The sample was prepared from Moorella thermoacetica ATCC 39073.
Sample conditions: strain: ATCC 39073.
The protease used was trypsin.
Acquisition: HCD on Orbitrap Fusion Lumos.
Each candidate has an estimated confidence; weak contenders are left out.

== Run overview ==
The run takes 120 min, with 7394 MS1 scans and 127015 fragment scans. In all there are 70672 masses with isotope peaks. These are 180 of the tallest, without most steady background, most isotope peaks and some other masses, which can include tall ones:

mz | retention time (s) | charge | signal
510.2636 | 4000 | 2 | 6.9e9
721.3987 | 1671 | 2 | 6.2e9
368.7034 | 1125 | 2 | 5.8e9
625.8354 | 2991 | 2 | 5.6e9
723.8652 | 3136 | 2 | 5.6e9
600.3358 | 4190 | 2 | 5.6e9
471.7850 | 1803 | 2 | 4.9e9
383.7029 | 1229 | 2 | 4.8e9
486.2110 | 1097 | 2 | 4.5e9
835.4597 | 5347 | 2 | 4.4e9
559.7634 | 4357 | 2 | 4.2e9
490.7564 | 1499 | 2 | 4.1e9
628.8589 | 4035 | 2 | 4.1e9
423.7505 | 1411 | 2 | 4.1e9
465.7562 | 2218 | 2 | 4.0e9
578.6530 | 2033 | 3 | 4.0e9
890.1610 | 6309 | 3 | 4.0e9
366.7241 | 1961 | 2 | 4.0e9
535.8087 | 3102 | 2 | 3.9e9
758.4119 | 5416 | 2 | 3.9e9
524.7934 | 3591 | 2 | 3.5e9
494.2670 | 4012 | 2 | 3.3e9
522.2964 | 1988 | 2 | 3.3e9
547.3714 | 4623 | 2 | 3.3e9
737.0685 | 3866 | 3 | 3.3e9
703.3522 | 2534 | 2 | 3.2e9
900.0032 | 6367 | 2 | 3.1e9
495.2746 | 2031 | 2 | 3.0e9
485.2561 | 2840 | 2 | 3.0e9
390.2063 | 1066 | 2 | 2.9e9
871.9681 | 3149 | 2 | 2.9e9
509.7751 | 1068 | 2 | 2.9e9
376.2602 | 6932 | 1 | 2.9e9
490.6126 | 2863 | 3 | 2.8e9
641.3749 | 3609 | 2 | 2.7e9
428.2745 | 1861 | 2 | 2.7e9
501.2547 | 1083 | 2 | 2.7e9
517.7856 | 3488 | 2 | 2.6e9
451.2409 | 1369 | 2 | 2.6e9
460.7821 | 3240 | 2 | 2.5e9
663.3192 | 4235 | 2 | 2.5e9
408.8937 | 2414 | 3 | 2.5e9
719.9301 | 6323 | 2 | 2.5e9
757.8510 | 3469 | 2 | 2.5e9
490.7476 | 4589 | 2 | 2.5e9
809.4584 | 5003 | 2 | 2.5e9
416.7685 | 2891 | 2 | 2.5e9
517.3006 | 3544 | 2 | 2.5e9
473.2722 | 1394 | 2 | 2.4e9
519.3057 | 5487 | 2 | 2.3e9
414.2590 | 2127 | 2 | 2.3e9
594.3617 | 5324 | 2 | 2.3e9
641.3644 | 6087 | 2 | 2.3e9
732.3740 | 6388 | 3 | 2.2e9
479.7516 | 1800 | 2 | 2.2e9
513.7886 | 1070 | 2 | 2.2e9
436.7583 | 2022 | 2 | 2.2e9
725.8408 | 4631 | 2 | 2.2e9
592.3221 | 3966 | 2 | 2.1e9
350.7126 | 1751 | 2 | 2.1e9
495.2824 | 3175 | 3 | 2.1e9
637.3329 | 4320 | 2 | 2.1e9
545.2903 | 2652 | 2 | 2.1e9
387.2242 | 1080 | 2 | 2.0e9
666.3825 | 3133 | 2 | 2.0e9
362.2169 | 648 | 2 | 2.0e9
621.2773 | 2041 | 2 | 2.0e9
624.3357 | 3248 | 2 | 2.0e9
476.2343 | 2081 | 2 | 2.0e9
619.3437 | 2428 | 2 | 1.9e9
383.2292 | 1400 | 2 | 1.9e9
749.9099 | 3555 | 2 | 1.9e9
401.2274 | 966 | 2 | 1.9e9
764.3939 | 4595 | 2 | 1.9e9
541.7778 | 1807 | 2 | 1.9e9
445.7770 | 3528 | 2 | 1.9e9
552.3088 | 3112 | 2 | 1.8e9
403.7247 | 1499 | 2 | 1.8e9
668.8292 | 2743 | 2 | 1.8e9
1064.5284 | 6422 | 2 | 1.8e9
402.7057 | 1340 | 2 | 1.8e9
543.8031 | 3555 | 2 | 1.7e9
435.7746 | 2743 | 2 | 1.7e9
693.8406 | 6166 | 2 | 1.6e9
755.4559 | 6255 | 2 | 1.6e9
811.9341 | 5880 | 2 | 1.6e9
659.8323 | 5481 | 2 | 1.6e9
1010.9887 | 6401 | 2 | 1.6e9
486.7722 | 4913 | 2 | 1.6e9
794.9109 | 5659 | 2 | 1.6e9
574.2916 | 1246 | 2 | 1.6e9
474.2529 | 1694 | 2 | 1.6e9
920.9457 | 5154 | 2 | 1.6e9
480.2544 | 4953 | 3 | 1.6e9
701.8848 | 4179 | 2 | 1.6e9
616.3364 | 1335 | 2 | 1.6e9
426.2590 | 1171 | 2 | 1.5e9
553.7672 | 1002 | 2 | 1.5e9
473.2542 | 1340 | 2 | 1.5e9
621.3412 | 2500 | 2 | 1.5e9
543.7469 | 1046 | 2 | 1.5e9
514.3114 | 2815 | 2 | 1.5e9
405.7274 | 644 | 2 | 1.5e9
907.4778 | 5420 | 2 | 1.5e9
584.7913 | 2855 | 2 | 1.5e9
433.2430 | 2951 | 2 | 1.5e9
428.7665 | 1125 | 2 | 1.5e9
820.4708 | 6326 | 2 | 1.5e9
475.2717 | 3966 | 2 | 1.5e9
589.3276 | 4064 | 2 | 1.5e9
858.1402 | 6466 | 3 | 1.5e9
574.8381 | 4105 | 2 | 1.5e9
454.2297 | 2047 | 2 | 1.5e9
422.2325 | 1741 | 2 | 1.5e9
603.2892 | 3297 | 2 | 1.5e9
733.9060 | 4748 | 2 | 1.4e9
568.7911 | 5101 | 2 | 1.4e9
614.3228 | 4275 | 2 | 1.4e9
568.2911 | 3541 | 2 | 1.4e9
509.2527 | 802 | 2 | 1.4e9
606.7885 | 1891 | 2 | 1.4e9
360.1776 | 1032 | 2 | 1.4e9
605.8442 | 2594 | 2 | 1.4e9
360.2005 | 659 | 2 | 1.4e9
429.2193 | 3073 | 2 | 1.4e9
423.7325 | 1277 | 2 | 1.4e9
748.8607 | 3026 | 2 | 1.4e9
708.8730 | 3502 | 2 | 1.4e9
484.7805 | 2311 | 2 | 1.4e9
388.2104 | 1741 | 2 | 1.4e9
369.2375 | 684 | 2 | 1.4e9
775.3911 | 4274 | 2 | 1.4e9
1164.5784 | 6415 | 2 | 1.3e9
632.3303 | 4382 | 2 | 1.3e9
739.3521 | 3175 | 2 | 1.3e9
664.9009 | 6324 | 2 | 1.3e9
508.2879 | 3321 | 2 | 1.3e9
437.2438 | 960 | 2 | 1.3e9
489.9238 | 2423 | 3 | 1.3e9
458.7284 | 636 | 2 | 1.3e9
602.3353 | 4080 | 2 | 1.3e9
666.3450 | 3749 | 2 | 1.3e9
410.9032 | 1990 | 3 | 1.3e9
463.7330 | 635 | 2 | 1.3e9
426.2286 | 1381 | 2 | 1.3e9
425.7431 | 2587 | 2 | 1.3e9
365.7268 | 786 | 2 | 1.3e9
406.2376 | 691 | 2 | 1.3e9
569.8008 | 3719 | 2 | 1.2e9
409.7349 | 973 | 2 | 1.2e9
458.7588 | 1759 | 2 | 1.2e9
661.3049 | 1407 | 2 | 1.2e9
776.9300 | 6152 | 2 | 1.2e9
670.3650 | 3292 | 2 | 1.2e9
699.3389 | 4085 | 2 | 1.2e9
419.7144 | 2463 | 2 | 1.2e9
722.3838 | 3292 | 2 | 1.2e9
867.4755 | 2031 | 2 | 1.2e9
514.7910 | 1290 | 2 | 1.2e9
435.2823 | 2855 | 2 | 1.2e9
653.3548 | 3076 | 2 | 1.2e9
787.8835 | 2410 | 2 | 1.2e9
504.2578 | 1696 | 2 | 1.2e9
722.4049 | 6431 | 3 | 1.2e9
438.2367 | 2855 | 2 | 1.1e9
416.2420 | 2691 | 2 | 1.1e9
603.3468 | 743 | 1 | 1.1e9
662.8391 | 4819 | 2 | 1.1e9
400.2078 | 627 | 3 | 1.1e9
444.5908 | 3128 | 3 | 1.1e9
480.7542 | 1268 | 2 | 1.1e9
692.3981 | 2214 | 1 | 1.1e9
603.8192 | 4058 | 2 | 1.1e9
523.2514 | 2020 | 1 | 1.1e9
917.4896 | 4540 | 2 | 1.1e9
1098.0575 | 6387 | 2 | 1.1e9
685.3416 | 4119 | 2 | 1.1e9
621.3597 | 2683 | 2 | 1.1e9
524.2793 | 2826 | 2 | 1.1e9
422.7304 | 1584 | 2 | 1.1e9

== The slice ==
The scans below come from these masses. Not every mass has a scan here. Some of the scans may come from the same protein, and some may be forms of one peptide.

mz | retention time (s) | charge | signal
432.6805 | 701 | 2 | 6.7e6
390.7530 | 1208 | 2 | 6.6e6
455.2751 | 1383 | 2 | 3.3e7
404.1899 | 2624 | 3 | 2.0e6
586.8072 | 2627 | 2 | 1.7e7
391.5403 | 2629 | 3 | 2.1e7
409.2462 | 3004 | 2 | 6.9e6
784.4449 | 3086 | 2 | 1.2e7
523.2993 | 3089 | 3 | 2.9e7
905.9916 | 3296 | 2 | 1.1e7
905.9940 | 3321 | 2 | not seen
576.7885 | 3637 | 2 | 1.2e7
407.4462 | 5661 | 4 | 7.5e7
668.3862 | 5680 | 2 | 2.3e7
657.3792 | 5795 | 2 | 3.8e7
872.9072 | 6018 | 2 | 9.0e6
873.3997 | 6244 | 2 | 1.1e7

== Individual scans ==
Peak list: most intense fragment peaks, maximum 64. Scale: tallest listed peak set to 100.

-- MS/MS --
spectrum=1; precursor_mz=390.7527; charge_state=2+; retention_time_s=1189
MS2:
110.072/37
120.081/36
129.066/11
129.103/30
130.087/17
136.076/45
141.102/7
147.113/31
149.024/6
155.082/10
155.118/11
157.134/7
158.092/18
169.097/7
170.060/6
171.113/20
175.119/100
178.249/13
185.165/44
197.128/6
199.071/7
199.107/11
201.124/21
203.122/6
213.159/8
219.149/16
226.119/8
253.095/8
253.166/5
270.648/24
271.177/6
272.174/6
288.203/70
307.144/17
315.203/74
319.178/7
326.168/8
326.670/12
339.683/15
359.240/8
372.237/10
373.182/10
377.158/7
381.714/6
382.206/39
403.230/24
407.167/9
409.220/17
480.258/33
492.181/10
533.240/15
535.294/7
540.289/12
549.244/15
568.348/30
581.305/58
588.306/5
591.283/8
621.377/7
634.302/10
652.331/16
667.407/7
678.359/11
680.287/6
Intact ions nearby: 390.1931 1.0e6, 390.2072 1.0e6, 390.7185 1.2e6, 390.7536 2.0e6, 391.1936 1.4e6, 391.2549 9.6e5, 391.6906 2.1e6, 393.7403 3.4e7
Peptide call: LVGPVPAK, 98%
Source protein: FAD linked oxidase-like protein (Moth_2308, Q2RG44)
What each peak is:
315.20: y3
185.17: a2
147.11: y1
129.10: y1-H2O
568.35: y6
201.12: y2-NH3
130.09: y1-NH3
213.16: b2
667.41: y7
Likely interfering peptide: TPTASFR, 2+, precursor 390.21. Ions: y1 175.12, b2 199.11, y3 409.22, y4 480.26, y5 581.31, y6 678.36

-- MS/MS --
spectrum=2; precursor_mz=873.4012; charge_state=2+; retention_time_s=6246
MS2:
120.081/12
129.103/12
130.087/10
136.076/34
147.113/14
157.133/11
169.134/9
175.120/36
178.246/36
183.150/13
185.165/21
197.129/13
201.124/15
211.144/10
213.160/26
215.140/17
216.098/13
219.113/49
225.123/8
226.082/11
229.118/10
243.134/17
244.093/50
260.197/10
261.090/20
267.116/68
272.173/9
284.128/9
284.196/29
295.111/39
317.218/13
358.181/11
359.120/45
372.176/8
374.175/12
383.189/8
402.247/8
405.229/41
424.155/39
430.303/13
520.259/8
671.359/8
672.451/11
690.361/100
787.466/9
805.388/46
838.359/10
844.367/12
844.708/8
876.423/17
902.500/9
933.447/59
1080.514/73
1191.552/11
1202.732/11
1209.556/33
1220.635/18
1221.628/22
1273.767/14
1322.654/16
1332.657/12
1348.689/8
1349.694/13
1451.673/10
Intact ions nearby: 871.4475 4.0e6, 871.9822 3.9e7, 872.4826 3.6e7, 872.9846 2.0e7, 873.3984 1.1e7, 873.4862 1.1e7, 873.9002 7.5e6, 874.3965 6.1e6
Peptide call: YMELEFGAN[+0.9840]GLDVMR, 99%
Source protein: FAD linked oxidase-like protein (Moth_2308, Q2RG44)
What each peak is:
690.36: y6
1080.51: y10
267.12: a2
933.45: y9
244.09: internal-GAN[+0.9840]
805.39: y7
405.23: y3
424.16: b3
295.11: b2
175.12: y1
136.08: imm(Y)
1209.56: y11
261.09: internal-ME
215.14: internal-EL-CO
243.13: internal-EL
876.42: y8
1322.65: y12
201.12: internal-LD-CO
120.08: imm(F)
374.18: internal-MEL
1191.55: y11-H2O
1451.67: y13
229.12: internal-LD
372.18: internal-ELE
225.12: internal-EL-H2O
520.26: y4

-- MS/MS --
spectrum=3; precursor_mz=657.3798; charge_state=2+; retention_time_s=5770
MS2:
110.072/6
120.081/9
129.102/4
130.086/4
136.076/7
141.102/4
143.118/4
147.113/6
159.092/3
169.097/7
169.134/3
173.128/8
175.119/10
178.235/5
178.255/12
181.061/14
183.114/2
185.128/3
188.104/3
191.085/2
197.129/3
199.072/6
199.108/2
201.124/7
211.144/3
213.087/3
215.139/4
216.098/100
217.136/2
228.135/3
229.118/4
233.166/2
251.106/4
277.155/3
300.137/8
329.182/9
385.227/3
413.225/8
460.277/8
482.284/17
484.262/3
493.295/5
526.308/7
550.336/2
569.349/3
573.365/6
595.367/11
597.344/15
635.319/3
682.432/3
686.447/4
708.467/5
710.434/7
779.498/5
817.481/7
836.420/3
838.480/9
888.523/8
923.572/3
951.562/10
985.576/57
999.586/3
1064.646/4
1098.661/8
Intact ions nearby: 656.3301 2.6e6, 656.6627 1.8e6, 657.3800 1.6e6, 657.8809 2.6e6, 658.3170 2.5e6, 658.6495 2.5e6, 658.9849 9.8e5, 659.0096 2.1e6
Peptide call: SQIPAMLLALEK, 99%
Source protein: FAD linked oxidase-like protein (Moth_2308, Q2RG44)
What each peak is:
216.10: b2
985.58: y9
597.34: internal-PAMLLA
329.18: b3
888.52: y8
1098.66: y10
460.28: y4
413.23: internal-IPAM
300.14: internal-PAM
169.10: internal-PA
526.31: internal-PAMLL
817.48: y7
573.37: y5
199.07: b2-NH3
147.11: y1
493.30: y9(2+)
129.10: y1-H2O
141.10: internal-PA-CO
686.45: y6
130.09: y1-NH3
188.10: a2
211.14: internal-IP
185.13: internal-LA

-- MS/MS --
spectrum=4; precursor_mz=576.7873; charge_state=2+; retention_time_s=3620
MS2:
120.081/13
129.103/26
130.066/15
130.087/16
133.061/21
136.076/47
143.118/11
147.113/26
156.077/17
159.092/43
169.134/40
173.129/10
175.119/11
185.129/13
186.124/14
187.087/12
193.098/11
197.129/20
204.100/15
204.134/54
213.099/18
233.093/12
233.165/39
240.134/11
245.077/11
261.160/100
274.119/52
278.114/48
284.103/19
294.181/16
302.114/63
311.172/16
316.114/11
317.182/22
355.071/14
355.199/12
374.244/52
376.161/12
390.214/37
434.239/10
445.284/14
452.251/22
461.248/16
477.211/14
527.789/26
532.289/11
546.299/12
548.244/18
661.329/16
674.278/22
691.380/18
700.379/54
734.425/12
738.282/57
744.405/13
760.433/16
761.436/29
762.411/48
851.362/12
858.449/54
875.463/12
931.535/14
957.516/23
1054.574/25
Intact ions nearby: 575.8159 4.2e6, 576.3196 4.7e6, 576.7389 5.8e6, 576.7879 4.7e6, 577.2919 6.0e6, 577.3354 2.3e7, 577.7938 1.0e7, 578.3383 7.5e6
Peptide call: YNLTIATYGH, 90%
Source protein: FAD linked oxidase-like protein (Moth_2308, Q2RG44)
What each peak is:
278.11: b2
136.08: imm(Y)
548.24: y5
213.10: y2
156.08: y1
661.33: y6
477.21: y4
875.46: y8
376.16: y3

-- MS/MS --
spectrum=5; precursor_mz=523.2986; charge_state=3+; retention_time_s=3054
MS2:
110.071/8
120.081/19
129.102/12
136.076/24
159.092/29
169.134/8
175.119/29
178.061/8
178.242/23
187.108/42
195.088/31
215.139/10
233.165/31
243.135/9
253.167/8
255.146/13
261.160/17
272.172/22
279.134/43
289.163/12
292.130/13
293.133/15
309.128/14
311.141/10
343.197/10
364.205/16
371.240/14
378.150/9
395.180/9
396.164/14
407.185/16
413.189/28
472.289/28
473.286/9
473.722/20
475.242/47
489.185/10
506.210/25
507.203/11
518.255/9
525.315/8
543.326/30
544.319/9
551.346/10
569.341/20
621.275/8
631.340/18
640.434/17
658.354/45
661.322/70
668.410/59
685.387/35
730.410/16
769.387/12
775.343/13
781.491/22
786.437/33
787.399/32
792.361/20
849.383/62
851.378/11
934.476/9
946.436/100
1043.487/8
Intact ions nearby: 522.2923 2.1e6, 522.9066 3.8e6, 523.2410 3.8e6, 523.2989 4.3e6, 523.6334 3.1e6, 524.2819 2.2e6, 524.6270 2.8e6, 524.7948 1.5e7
Peptide call: LRPTTVLEDATVPR, 99%
Source protein: FAD linked oxidase-like protein (Moth_2308, Q2RG44)
What each peak is:
668.41: b6
658.35: y6
787.40: y7
543.33: y5
175.12: y1
472.29: y4
272.17: y2
781.49: b7
569.34: b5
371.24: y3
255.15: y2-NH3
769.39: y7-H2O
525.32: y5-H2O
253.17: b2-NH3
Likely interfering peptide: GHNSQPPGMWWNR, 3+, precursor 522.90. Ions: b2 195.09, y2 289.16, b4 396.16, y3 475.24, b6 621.28, y4 661.32, y5 792.36, y6 849.38, y7 946.44, y8 1043.49

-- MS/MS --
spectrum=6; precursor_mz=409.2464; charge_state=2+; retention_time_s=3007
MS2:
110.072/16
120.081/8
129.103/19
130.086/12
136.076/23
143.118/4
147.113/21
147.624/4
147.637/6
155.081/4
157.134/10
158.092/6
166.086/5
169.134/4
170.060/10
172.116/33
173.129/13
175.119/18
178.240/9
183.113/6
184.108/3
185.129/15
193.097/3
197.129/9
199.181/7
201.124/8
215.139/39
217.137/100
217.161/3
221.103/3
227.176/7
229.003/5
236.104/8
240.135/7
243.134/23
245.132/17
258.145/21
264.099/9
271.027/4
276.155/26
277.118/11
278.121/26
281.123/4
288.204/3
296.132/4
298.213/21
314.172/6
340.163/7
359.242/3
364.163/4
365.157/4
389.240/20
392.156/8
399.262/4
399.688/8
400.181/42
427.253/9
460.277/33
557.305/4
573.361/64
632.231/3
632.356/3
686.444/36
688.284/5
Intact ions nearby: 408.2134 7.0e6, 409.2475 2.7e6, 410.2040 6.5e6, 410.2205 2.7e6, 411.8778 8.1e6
Against scan 3, this peptide measures about 496.27 Da lighter. Shared peaks include that scan's y1, y4, y5 and y6.
Peptide call: MLLALEK, 99%
Source protein: FAD linked oxidase-like protein (Moth_2308, Q2RG44)
What each peak is:
217.14: a2
573.36: y5
686.44: y6
460.28: y4
276.16: y2
298.21: internal-LLA
258.15: y2-H2O
147.11: y1
389.24: y3
129.10: y1-H2O
245.13: b2
130.09: y1-NH3
427.25: internal-LALE
314.17: internal-ALE

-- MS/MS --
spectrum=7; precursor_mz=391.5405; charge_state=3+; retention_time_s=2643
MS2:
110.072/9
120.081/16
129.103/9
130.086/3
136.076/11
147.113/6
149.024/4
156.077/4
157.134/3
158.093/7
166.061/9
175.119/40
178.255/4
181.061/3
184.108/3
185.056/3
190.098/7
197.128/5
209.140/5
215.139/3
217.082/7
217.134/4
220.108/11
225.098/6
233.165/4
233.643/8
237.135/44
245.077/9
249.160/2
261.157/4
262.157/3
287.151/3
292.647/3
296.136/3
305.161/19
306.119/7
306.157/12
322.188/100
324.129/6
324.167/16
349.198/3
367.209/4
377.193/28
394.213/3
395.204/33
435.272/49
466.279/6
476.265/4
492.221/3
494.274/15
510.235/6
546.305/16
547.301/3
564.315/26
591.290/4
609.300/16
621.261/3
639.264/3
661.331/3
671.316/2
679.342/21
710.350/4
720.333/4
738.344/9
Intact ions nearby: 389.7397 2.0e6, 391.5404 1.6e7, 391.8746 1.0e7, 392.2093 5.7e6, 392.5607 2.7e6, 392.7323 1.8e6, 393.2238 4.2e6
Peptide call: VHSAVDEIFR, 99%
Source protein: FAD linked oxidase-like protein (Moth_2308, Q2RG44)
What each peak is:
322.19: y2
435.27: y3
237.14: b2
175.12: y1
395.20: b4
377.19: b4-H2O
564.32: y4
679.34: y5
305.16: y2-NH3
120.08: imm(F)
324.17: b3
609.30: b6
546.31: y4-H2O
494.27: b5
306.16: b3-H2O
738.34: b7
245.08: internal-DE
110.07: imm(H)
158.09: y1-NH3
217.08: internal-DE-CO
466.28: a5
225.10: internal-HS
209.14: a2
720.33: b7-H2O
367.21: a4
476.27: b5-H2O
591.29: b6-H2O
710.35: a7
661.33: y5-H2O
296.14: internal-HSA

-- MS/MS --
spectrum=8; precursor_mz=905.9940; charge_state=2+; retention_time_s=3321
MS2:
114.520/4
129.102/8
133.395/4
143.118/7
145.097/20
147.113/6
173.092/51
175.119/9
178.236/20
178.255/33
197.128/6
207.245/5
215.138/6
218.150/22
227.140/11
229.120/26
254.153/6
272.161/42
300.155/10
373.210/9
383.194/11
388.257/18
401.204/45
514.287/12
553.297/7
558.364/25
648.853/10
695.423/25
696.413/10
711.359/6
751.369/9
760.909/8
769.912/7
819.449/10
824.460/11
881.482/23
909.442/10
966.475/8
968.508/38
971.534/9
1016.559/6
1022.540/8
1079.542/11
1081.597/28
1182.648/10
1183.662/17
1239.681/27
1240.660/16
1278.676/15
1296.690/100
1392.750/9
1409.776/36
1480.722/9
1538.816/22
Peptide call: TAVELGGTLSGEHGIGIAK isolated at M+1, 99%
Source protein: FAD linked oxidase-like protein (Moth_2308, Q2RG44)
What each peak is:
1296.69: y14
173.09: b2
401.20: b4
272.16: b3
968.51: y10
1409.78: y15
1081.60: y11
1239.68: y13
229.12: internal-VE
695.42: y7
558.36: y6
881.48: y9
1538.82: y16
218.15: y2
145.10: a2
388.26: y4
1183.66: y12 13C
1278.68: y14-H2O
514.29: b5
824.46: y8
383.19: b4-H2O
1182.65: y12
300.16: internal-AVE
819.45: y17(2+)
648.85: y14(2+)
373.21: a4
1392.75: y15-NH3
760.91: y16-H2O(2+)
129.10: y1-H2O
769.91: y16(2+)
553.30: b6-H2O
197.13: internal-TL-H2O
254.15: b3-H2O
147.11: y1
711.36: b8-H2O
215.14: internal-TL

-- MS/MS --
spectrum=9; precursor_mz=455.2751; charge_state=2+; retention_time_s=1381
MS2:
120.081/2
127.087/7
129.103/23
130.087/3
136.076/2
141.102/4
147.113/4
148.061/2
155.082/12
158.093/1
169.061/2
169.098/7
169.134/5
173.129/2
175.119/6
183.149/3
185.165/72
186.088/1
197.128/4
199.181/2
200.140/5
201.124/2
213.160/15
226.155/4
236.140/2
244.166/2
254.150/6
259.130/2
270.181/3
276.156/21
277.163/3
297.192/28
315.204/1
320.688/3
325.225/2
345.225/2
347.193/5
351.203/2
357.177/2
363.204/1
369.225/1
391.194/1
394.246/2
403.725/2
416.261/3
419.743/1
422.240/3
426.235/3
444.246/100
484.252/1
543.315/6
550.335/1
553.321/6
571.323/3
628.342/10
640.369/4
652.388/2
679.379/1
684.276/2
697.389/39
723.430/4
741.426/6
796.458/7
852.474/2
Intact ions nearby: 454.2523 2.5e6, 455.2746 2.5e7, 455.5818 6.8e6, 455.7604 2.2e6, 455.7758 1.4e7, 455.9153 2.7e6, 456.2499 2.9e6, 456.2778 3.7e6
Relative to scan 1, this peptide measures about 129.04 Da heavier. Recurring here: scan 1's b2. Shifted by that mass: that scan's y1 to 276.16 (y2 here), y3 to 444.25 (y4 here), y6 to 697.39 (y7 here), y7 to 796.46 (y8 here).
Peptide call: LVGPVPAKE, 99%
Source protein: FAD linked oxidase-like protein (Moth_2308, Q2RG44)
What each peak is:
444.25: y4
185.17: a2
697.39: y7
297.19: internal-PAK
276.16: y2
213.16: b2
155.08: internal-GP
796.46: y8
127.09: internal-GP-CO
169.10: internal-PA
254.15: internal-VGP
543.32: y5
347.19: y3
169.13: internal-PV-CO
200.14: internal-AK
640.37: y6
197.13: internal-PV
141.10: internal-PA-CO
426.24: y4-H2O
320.69: y6(2+)
270.18: b3
259.13: y2-NH3
351.20: internal-GPVP
148.06: y1
679.38: y7-H2O
Likely interfering peptide: VIGQDEAVHAVAR, 3+, precursor 455.58. Ions: y1 175.12, y3 345.23, y4 416.26, y5 553.32, y6 652.39, y7 723.43, y8 852.47

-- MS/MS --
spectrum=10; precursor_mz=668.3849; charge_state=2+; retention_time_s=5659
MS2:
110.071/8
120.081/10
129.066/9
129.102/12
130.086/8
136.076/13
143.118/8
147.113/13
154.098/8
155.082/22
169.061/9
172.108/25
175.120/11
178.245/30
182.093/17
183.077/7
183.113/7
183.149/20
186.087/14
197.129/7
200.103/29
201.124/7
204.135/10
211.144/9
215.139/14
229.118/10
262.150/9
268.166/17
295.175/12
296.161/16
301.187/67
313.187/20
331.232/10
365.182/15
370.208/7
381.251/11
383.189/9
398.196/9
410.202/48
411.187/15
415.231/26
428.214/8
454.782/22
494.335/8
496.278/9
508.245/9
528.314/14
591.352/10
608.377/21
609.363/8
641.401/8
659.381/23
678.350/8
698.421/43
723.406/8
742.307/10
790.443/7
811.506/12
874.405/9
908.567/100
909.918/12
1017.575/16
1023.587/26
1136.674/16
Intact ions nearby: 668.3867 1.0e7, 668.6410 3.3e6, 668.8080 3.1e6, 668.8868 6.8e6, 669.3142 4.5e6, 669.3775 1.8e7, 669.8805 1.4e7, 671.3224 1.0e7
Peptide call: QALDPLGLLNPGK, 99%
Source protein: FAD linked oxidase-like protein (Moth_2308, Q2RG44)
What each peak is:
301.19: y3
410.20: b4-H2O
698.42: y7
200.10: b2
415.23: y4
1023.59: y10
172.11: a2
659.38: p-H2O(2+)
155.08: internal-PG
454.78: y9(2+)
608.38: internal-PLGLLN
313.19: b3
183.15: internal-PL-CO
182.09: b2-H2O
268.17: internal-PLG
1136.67: y11
296.16: b3-NH3
1017.58: b10-H2O
411.19: b4-NH3
528.31: y5
147.11: y1
811.51: y8
129.10: y1-H2O
295.18: b3-H2O
381.25: internal-PLGL
229.12: internal-LD
204.14: y2
508.25: b5-NH3
211.14: internal-PL
678.35: b7-NH3
494.34: internal-PLGLL
428.21: b4
130.09: y1-NH3
641.40: y6
183.08: b2-NH3
790.44: b8-H2O
201.12: internal-LD-CO

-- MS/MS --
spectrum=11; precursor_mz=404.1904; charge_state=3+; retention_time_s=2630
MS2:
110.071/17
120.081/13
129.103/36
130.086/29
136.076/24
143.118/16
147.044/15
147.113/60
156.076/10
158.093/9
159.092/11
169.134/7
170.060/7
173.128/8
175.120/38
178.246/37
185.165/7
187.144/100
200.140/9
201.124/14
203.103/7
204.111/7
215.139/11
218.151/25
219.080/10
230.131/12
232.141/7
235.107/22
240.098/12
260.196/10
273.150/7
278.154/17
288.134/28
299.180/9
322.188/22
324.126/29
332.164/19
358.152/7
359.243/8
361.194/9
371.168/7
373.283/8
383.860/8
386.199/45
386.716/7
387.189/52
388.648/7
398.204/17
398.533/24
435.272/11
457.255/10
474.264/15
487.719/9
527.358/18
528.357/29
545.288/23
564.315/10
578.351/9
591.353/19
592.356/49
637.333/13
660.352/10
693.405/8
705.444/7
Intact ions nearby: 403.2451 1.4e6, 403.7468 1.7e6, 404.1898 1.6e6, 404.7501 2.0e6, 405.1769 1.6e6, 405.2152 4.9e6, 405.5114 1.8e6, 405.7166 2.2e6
Peptide call: VHSAVDEIFR with a calcium ion in place of two protons (+37.947 Da) (unlocalised), 40%
Source protein: FAD linked oxidase-like protein (Moth_2308, Q2RG44), if the peptide is right
What each peak is:
175.12: y1
324.13: b6(2+)
322.19: y2
110.07: imm(H)
120.08: imm(F)
435.27: y3
564.32: y4
487.72: y8(2+)
158.09: y1-NH3
388.65: b7(2+)
371.17: y9(3+)

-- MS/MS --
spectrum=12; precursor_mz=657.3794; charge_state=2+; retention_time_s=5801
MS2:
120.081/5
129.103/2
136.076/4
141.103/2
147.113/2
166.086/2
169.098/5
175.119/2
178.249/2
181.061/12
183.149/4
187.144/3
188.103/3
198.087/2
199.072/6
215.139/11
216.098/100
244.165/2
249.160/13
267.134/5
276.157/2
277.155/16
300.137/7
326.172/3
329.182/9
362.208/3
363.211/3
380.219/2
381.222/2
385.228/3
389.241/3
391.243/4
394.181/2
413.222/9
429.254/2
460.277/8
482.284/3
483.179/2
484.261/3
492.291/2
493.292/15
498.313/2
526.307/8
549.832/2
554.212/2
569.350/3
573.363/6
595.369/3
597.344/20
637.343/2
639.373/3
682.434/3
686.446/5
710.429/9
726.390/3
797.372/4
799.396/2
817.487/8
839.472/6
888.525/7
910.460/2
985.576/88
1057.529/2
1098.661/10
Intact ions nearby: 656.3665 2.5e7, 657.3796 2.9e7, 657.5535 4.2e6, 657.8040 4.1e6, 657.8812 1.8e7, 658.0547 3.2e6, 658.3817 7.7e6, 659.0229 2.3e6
The same precursor as scan 3. Shared peaks include that scan's y4, y5, y6, y7, y8, y9, y9(2+) and y10.
Peptide call: SQIPAMLLALEK, 99%
Source protein: FAD linked oxidase-like protein (Moth_2308, Q2RG44)
What each peak is:
216.10: b2
985.58: y9
597.34: internal-PAMLLA
493.29: y9(2+)
1098.66: y10
413.22: internal-IPAM
329.18: b3
460.28: y4
817.49: y7
526.31: internal-PAMLL
888.53: y8
300.14: internal-PAM
573.36: y5
199.07: b2-NH3
686.45: y6
169.10: internal-PA
188.10: a2
389.24: y3
147.11: y1
141.10: internal-PA-CO
276.16: y2
429.25: internal-AMLL
198.09: b2-H2O
129.10: y1-H2O
549.83: y10(2+)

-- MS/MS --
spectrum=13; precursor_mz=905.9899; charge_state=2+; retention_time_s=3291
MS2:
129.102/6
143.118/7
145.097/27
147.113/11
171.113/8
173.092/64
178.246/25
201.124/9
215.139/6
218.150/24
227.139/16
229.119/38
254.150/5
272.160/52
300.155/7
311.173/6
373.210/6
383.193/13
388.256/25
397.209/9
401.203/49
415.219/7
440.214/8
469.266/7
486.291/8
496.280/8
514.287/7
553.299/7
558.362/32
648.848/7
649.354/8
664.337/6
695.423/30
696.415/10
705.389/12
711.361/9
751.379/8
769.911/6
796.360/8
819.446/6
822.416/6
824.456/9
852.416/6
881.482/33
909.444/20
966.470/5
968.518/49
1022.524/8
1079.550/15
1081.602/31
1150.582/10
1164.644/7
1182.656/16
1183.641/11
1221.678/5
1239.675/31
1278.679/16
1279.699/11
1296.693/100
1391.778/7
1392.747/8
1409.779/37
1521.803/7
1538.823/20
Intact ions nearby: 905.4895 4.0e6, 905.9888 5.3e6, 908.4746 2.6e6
Peptide call: TAVELGGTLSGEHGIGIAK isolated at M+1, 99%
Source protein: FAD linked oxidase-like protein (Moth_2308, Q2RG44)
What each peak is:
1296.69: y14
173.09: b2
272.16: b3
968.52: y10
401.20: b4
229.12: internal-VE
1409.78: y15
881.48: y9
558.36: y6
1239.68: y13
1081.60: y11
695.42: y7
145.10: a2
388.26: y4
218.15: y2
1538.82: y16
1182.66: y12
1278.68: y14-H2O
383.19: b4-H2O
705.39: y15(2+)
147.11: y1
201.12: y2-NH3
824.46: y8
711.36: b8-H2O
496.28: b5-H2O
649.35: y14(2+) 13C
1392.75: y15-NH3
171.11: internal-AV
486.29: a5
300.16: internal-AVE
143.12: internal-AV-CO
514.29: b5
648.85: y14(2+)
1164.64: y12-H2O
1391.78: y15-H2O
553.30: b6-H2O
1521.80: y16-NH3
819.45: y17(2+)
215.14: internal-TL
769.91: y16(2+)
129.10: y1-H2O
373.21: a4
254.15: b3-H2O

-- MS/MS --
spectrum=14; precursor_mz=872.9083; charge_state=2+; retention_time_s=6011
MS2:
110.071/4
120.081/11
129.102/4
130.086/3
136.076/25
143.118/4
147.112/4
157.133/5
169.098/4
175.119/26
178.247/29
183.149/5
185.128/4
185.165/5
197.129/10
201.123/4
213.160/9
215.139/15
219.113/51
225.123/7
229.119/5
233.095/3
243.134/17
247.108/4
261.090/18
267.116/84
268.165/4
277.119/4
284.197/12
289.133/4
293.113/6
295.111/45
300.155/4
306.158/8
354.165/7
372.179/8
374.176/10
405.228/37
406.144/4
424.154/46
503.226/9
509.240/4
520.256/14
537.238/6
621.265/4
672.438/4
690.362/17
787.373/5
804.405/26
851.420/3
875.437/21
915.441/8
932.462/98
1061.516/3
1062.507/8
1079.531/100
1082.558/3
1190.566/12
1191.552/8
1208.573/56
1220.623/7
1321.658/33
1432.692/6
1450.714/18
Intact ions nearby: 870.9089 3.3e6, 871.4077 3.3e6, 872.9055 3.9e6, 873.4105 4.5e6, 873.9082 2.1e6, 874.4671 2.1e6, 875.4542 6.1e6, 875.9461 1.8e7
Relative to scan 2, the neutral mass is about 0.99 Da lighter. The peaks in common include that scan's b2, b3, y1, y3, y4 and y6. Moved by the same mass: scan 2's y7 to 804.41, y8 to 875.44, y9 to 932.46, y10 to 1079.53, y11 to 1208.57.
Peptide call: YMELEFGANGLDVMR, 99%
Source protein: FAD linked oxidase-like protein (Moth_2308, Q2RG44)
What each peak is:
1079.53: y10
932.46: y9
267.12: a2
1208.57: y11
424.15: b3
295.11: b2
405.23: y3
1321.66: y12
804.41: y7
175.12: y1
136.08: imm(Y)
875.44: y8
261.09: internal-ME
690.36: y6
243.13: internal-EL
215.14: internal-EL-CO
520.26: y4
1190.57: y11-H2O
120.08: imm(F)
374.18: internal-MEL
503.23: y4-NH3
306.16: y2
1191.55: y11-NH3
1062.51: y10-NH3
372.18: internal-ELE
915.44: y9-NH3
354.17: internal-ELE-H2O
225.12: internal-EL-H2O
1432.69: y13-H2O
537.24: b4
787.37: y7-NH3
229.12: internal-LD
201.12: internal-LD-CO
406.14: b3-H2O
289.13: y2-NH3
277.12: internal-EF
509.24: a4
233.10: internal-ME-CO
1061.52: y10-H2O

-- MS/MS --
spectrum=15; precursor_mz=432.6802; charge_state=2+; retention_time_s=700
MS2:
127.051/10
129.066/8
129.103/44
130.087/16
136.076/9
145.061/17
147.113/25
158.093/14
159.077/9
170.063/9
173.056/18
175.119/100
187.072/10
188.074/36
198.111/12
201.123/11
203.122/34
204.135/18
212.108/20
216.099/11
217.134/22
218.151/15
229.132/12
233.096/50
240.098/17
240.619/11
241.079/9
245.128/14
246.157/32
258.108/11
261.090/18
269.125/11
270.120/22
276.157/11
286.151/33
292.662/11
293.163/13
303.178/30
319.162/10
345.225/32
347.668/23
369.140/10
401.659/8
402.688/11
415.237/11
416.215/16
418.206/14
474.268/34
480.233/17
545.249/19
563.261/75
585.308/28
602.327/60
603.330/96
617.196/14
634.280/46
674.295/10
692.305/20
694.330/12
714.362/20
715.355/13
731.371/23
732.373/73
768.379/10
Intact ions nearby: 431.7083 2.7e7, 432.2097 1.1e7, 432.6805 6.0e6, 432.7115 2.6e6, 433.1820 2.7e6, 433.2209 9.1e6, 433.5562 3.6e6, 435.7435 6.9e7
Peptide call: DGEEMQR, 95%
Source protein: FAD linked oxidase-like protein (Moth_2308, Q2RG44)
What each peak is:
175.12: y1
563.26: y4
286.15: y2-NH3
303.18: y2
692.31: y5
545.25: y4-H2O
173.06: b2
145.06: a2
158.09: y1-NH3
674.30: y5-H2O
Likely interfering peptide: MEQEVAR, 2+, precursor 431.71. Ions: y2 246.16, b2 261.09, y3 345.23, y4 474.27, y5 602.33, y6 731.37

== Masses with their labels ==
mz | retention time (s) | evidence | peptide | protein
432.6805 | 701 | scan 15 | DGEEMQR | FAD linked oxidase-like protein (Q2RG44)
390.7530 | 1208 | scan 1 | LVGPVPAK | FAD linked oxidase-like protein (Q2RG44)
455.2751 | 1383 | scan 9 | LVGPVPAKE | FAD linked oxidase-like protein (Q2RG44)
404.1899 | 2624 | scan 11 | VHSAVDEIFR and a calcium ion in place of two protons (+37.947 Da), position not fixed by the fragments (only a guess) | FAD linked oxidase-like protein (Q2RG44), if the peptide is right
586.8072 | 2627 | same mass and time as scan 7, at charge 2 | VHSAVDEIFR | FAD linked oxidase-like protein (Q2RG44)
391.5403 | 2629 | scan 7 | VHSAVDEIFR | FAD linked oxidase-like protein (Q2RG44)
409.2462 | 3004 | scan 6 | MLLALEK | FAD linked oxidase-like protein (Q2RG44)
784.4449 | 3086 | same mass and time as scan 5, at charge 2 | LRPTTVLEDATVPR | FAD linked oxidase-like protein (Q2RG44)
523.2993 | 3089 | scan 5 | LRPTTVLEDATVPR | FAD linked oxidase-like protein (Q2RG44)
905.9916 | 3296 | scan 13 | TAVELGGTLSGEHGIGIAK isolated at M+1 | FAD linked oxidase-like protein (Q2RG44)
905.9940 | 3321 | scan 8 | TAVELGGTLSGEHGIGIAK isolated at M+1 | FAD linked oxidase-like protein (Q2RG44)
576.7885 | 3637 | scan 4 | YNLTIATYGH | FAD linked oxidase-like protein (Q2RG44)
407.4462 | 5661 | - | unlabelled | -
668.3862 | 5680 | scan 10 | QALDPLGLLNPGK | FAD linked oxidase-like protein (Q2RG44)
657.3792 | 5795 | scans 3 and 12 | SQIPAMLLALEK | FAD linked oxidase-like protein (Q2RG44)
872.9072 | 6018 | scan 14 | YMELEFGANGLDVMR | FAD linked oxidase-like protein (Q2RG44)
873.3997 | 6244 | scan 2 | YMELEFGAN[+0.9840]GLDVMR | FAD linked oxidase-like protein (Q2RG44)

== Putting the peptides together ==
- Scans 1, 2, 3, 4, 5, 6, 7, 8, 9, 10, 12, 13, 14 and 15: 11 peptides of FAD linked oxidase-like protein (Moth_2308, Q2RG44). These scans cover residues 334-359, 364-373, 389-424, 427-441 and 445-466 of its 466 residues. Scan 11 may belong here too.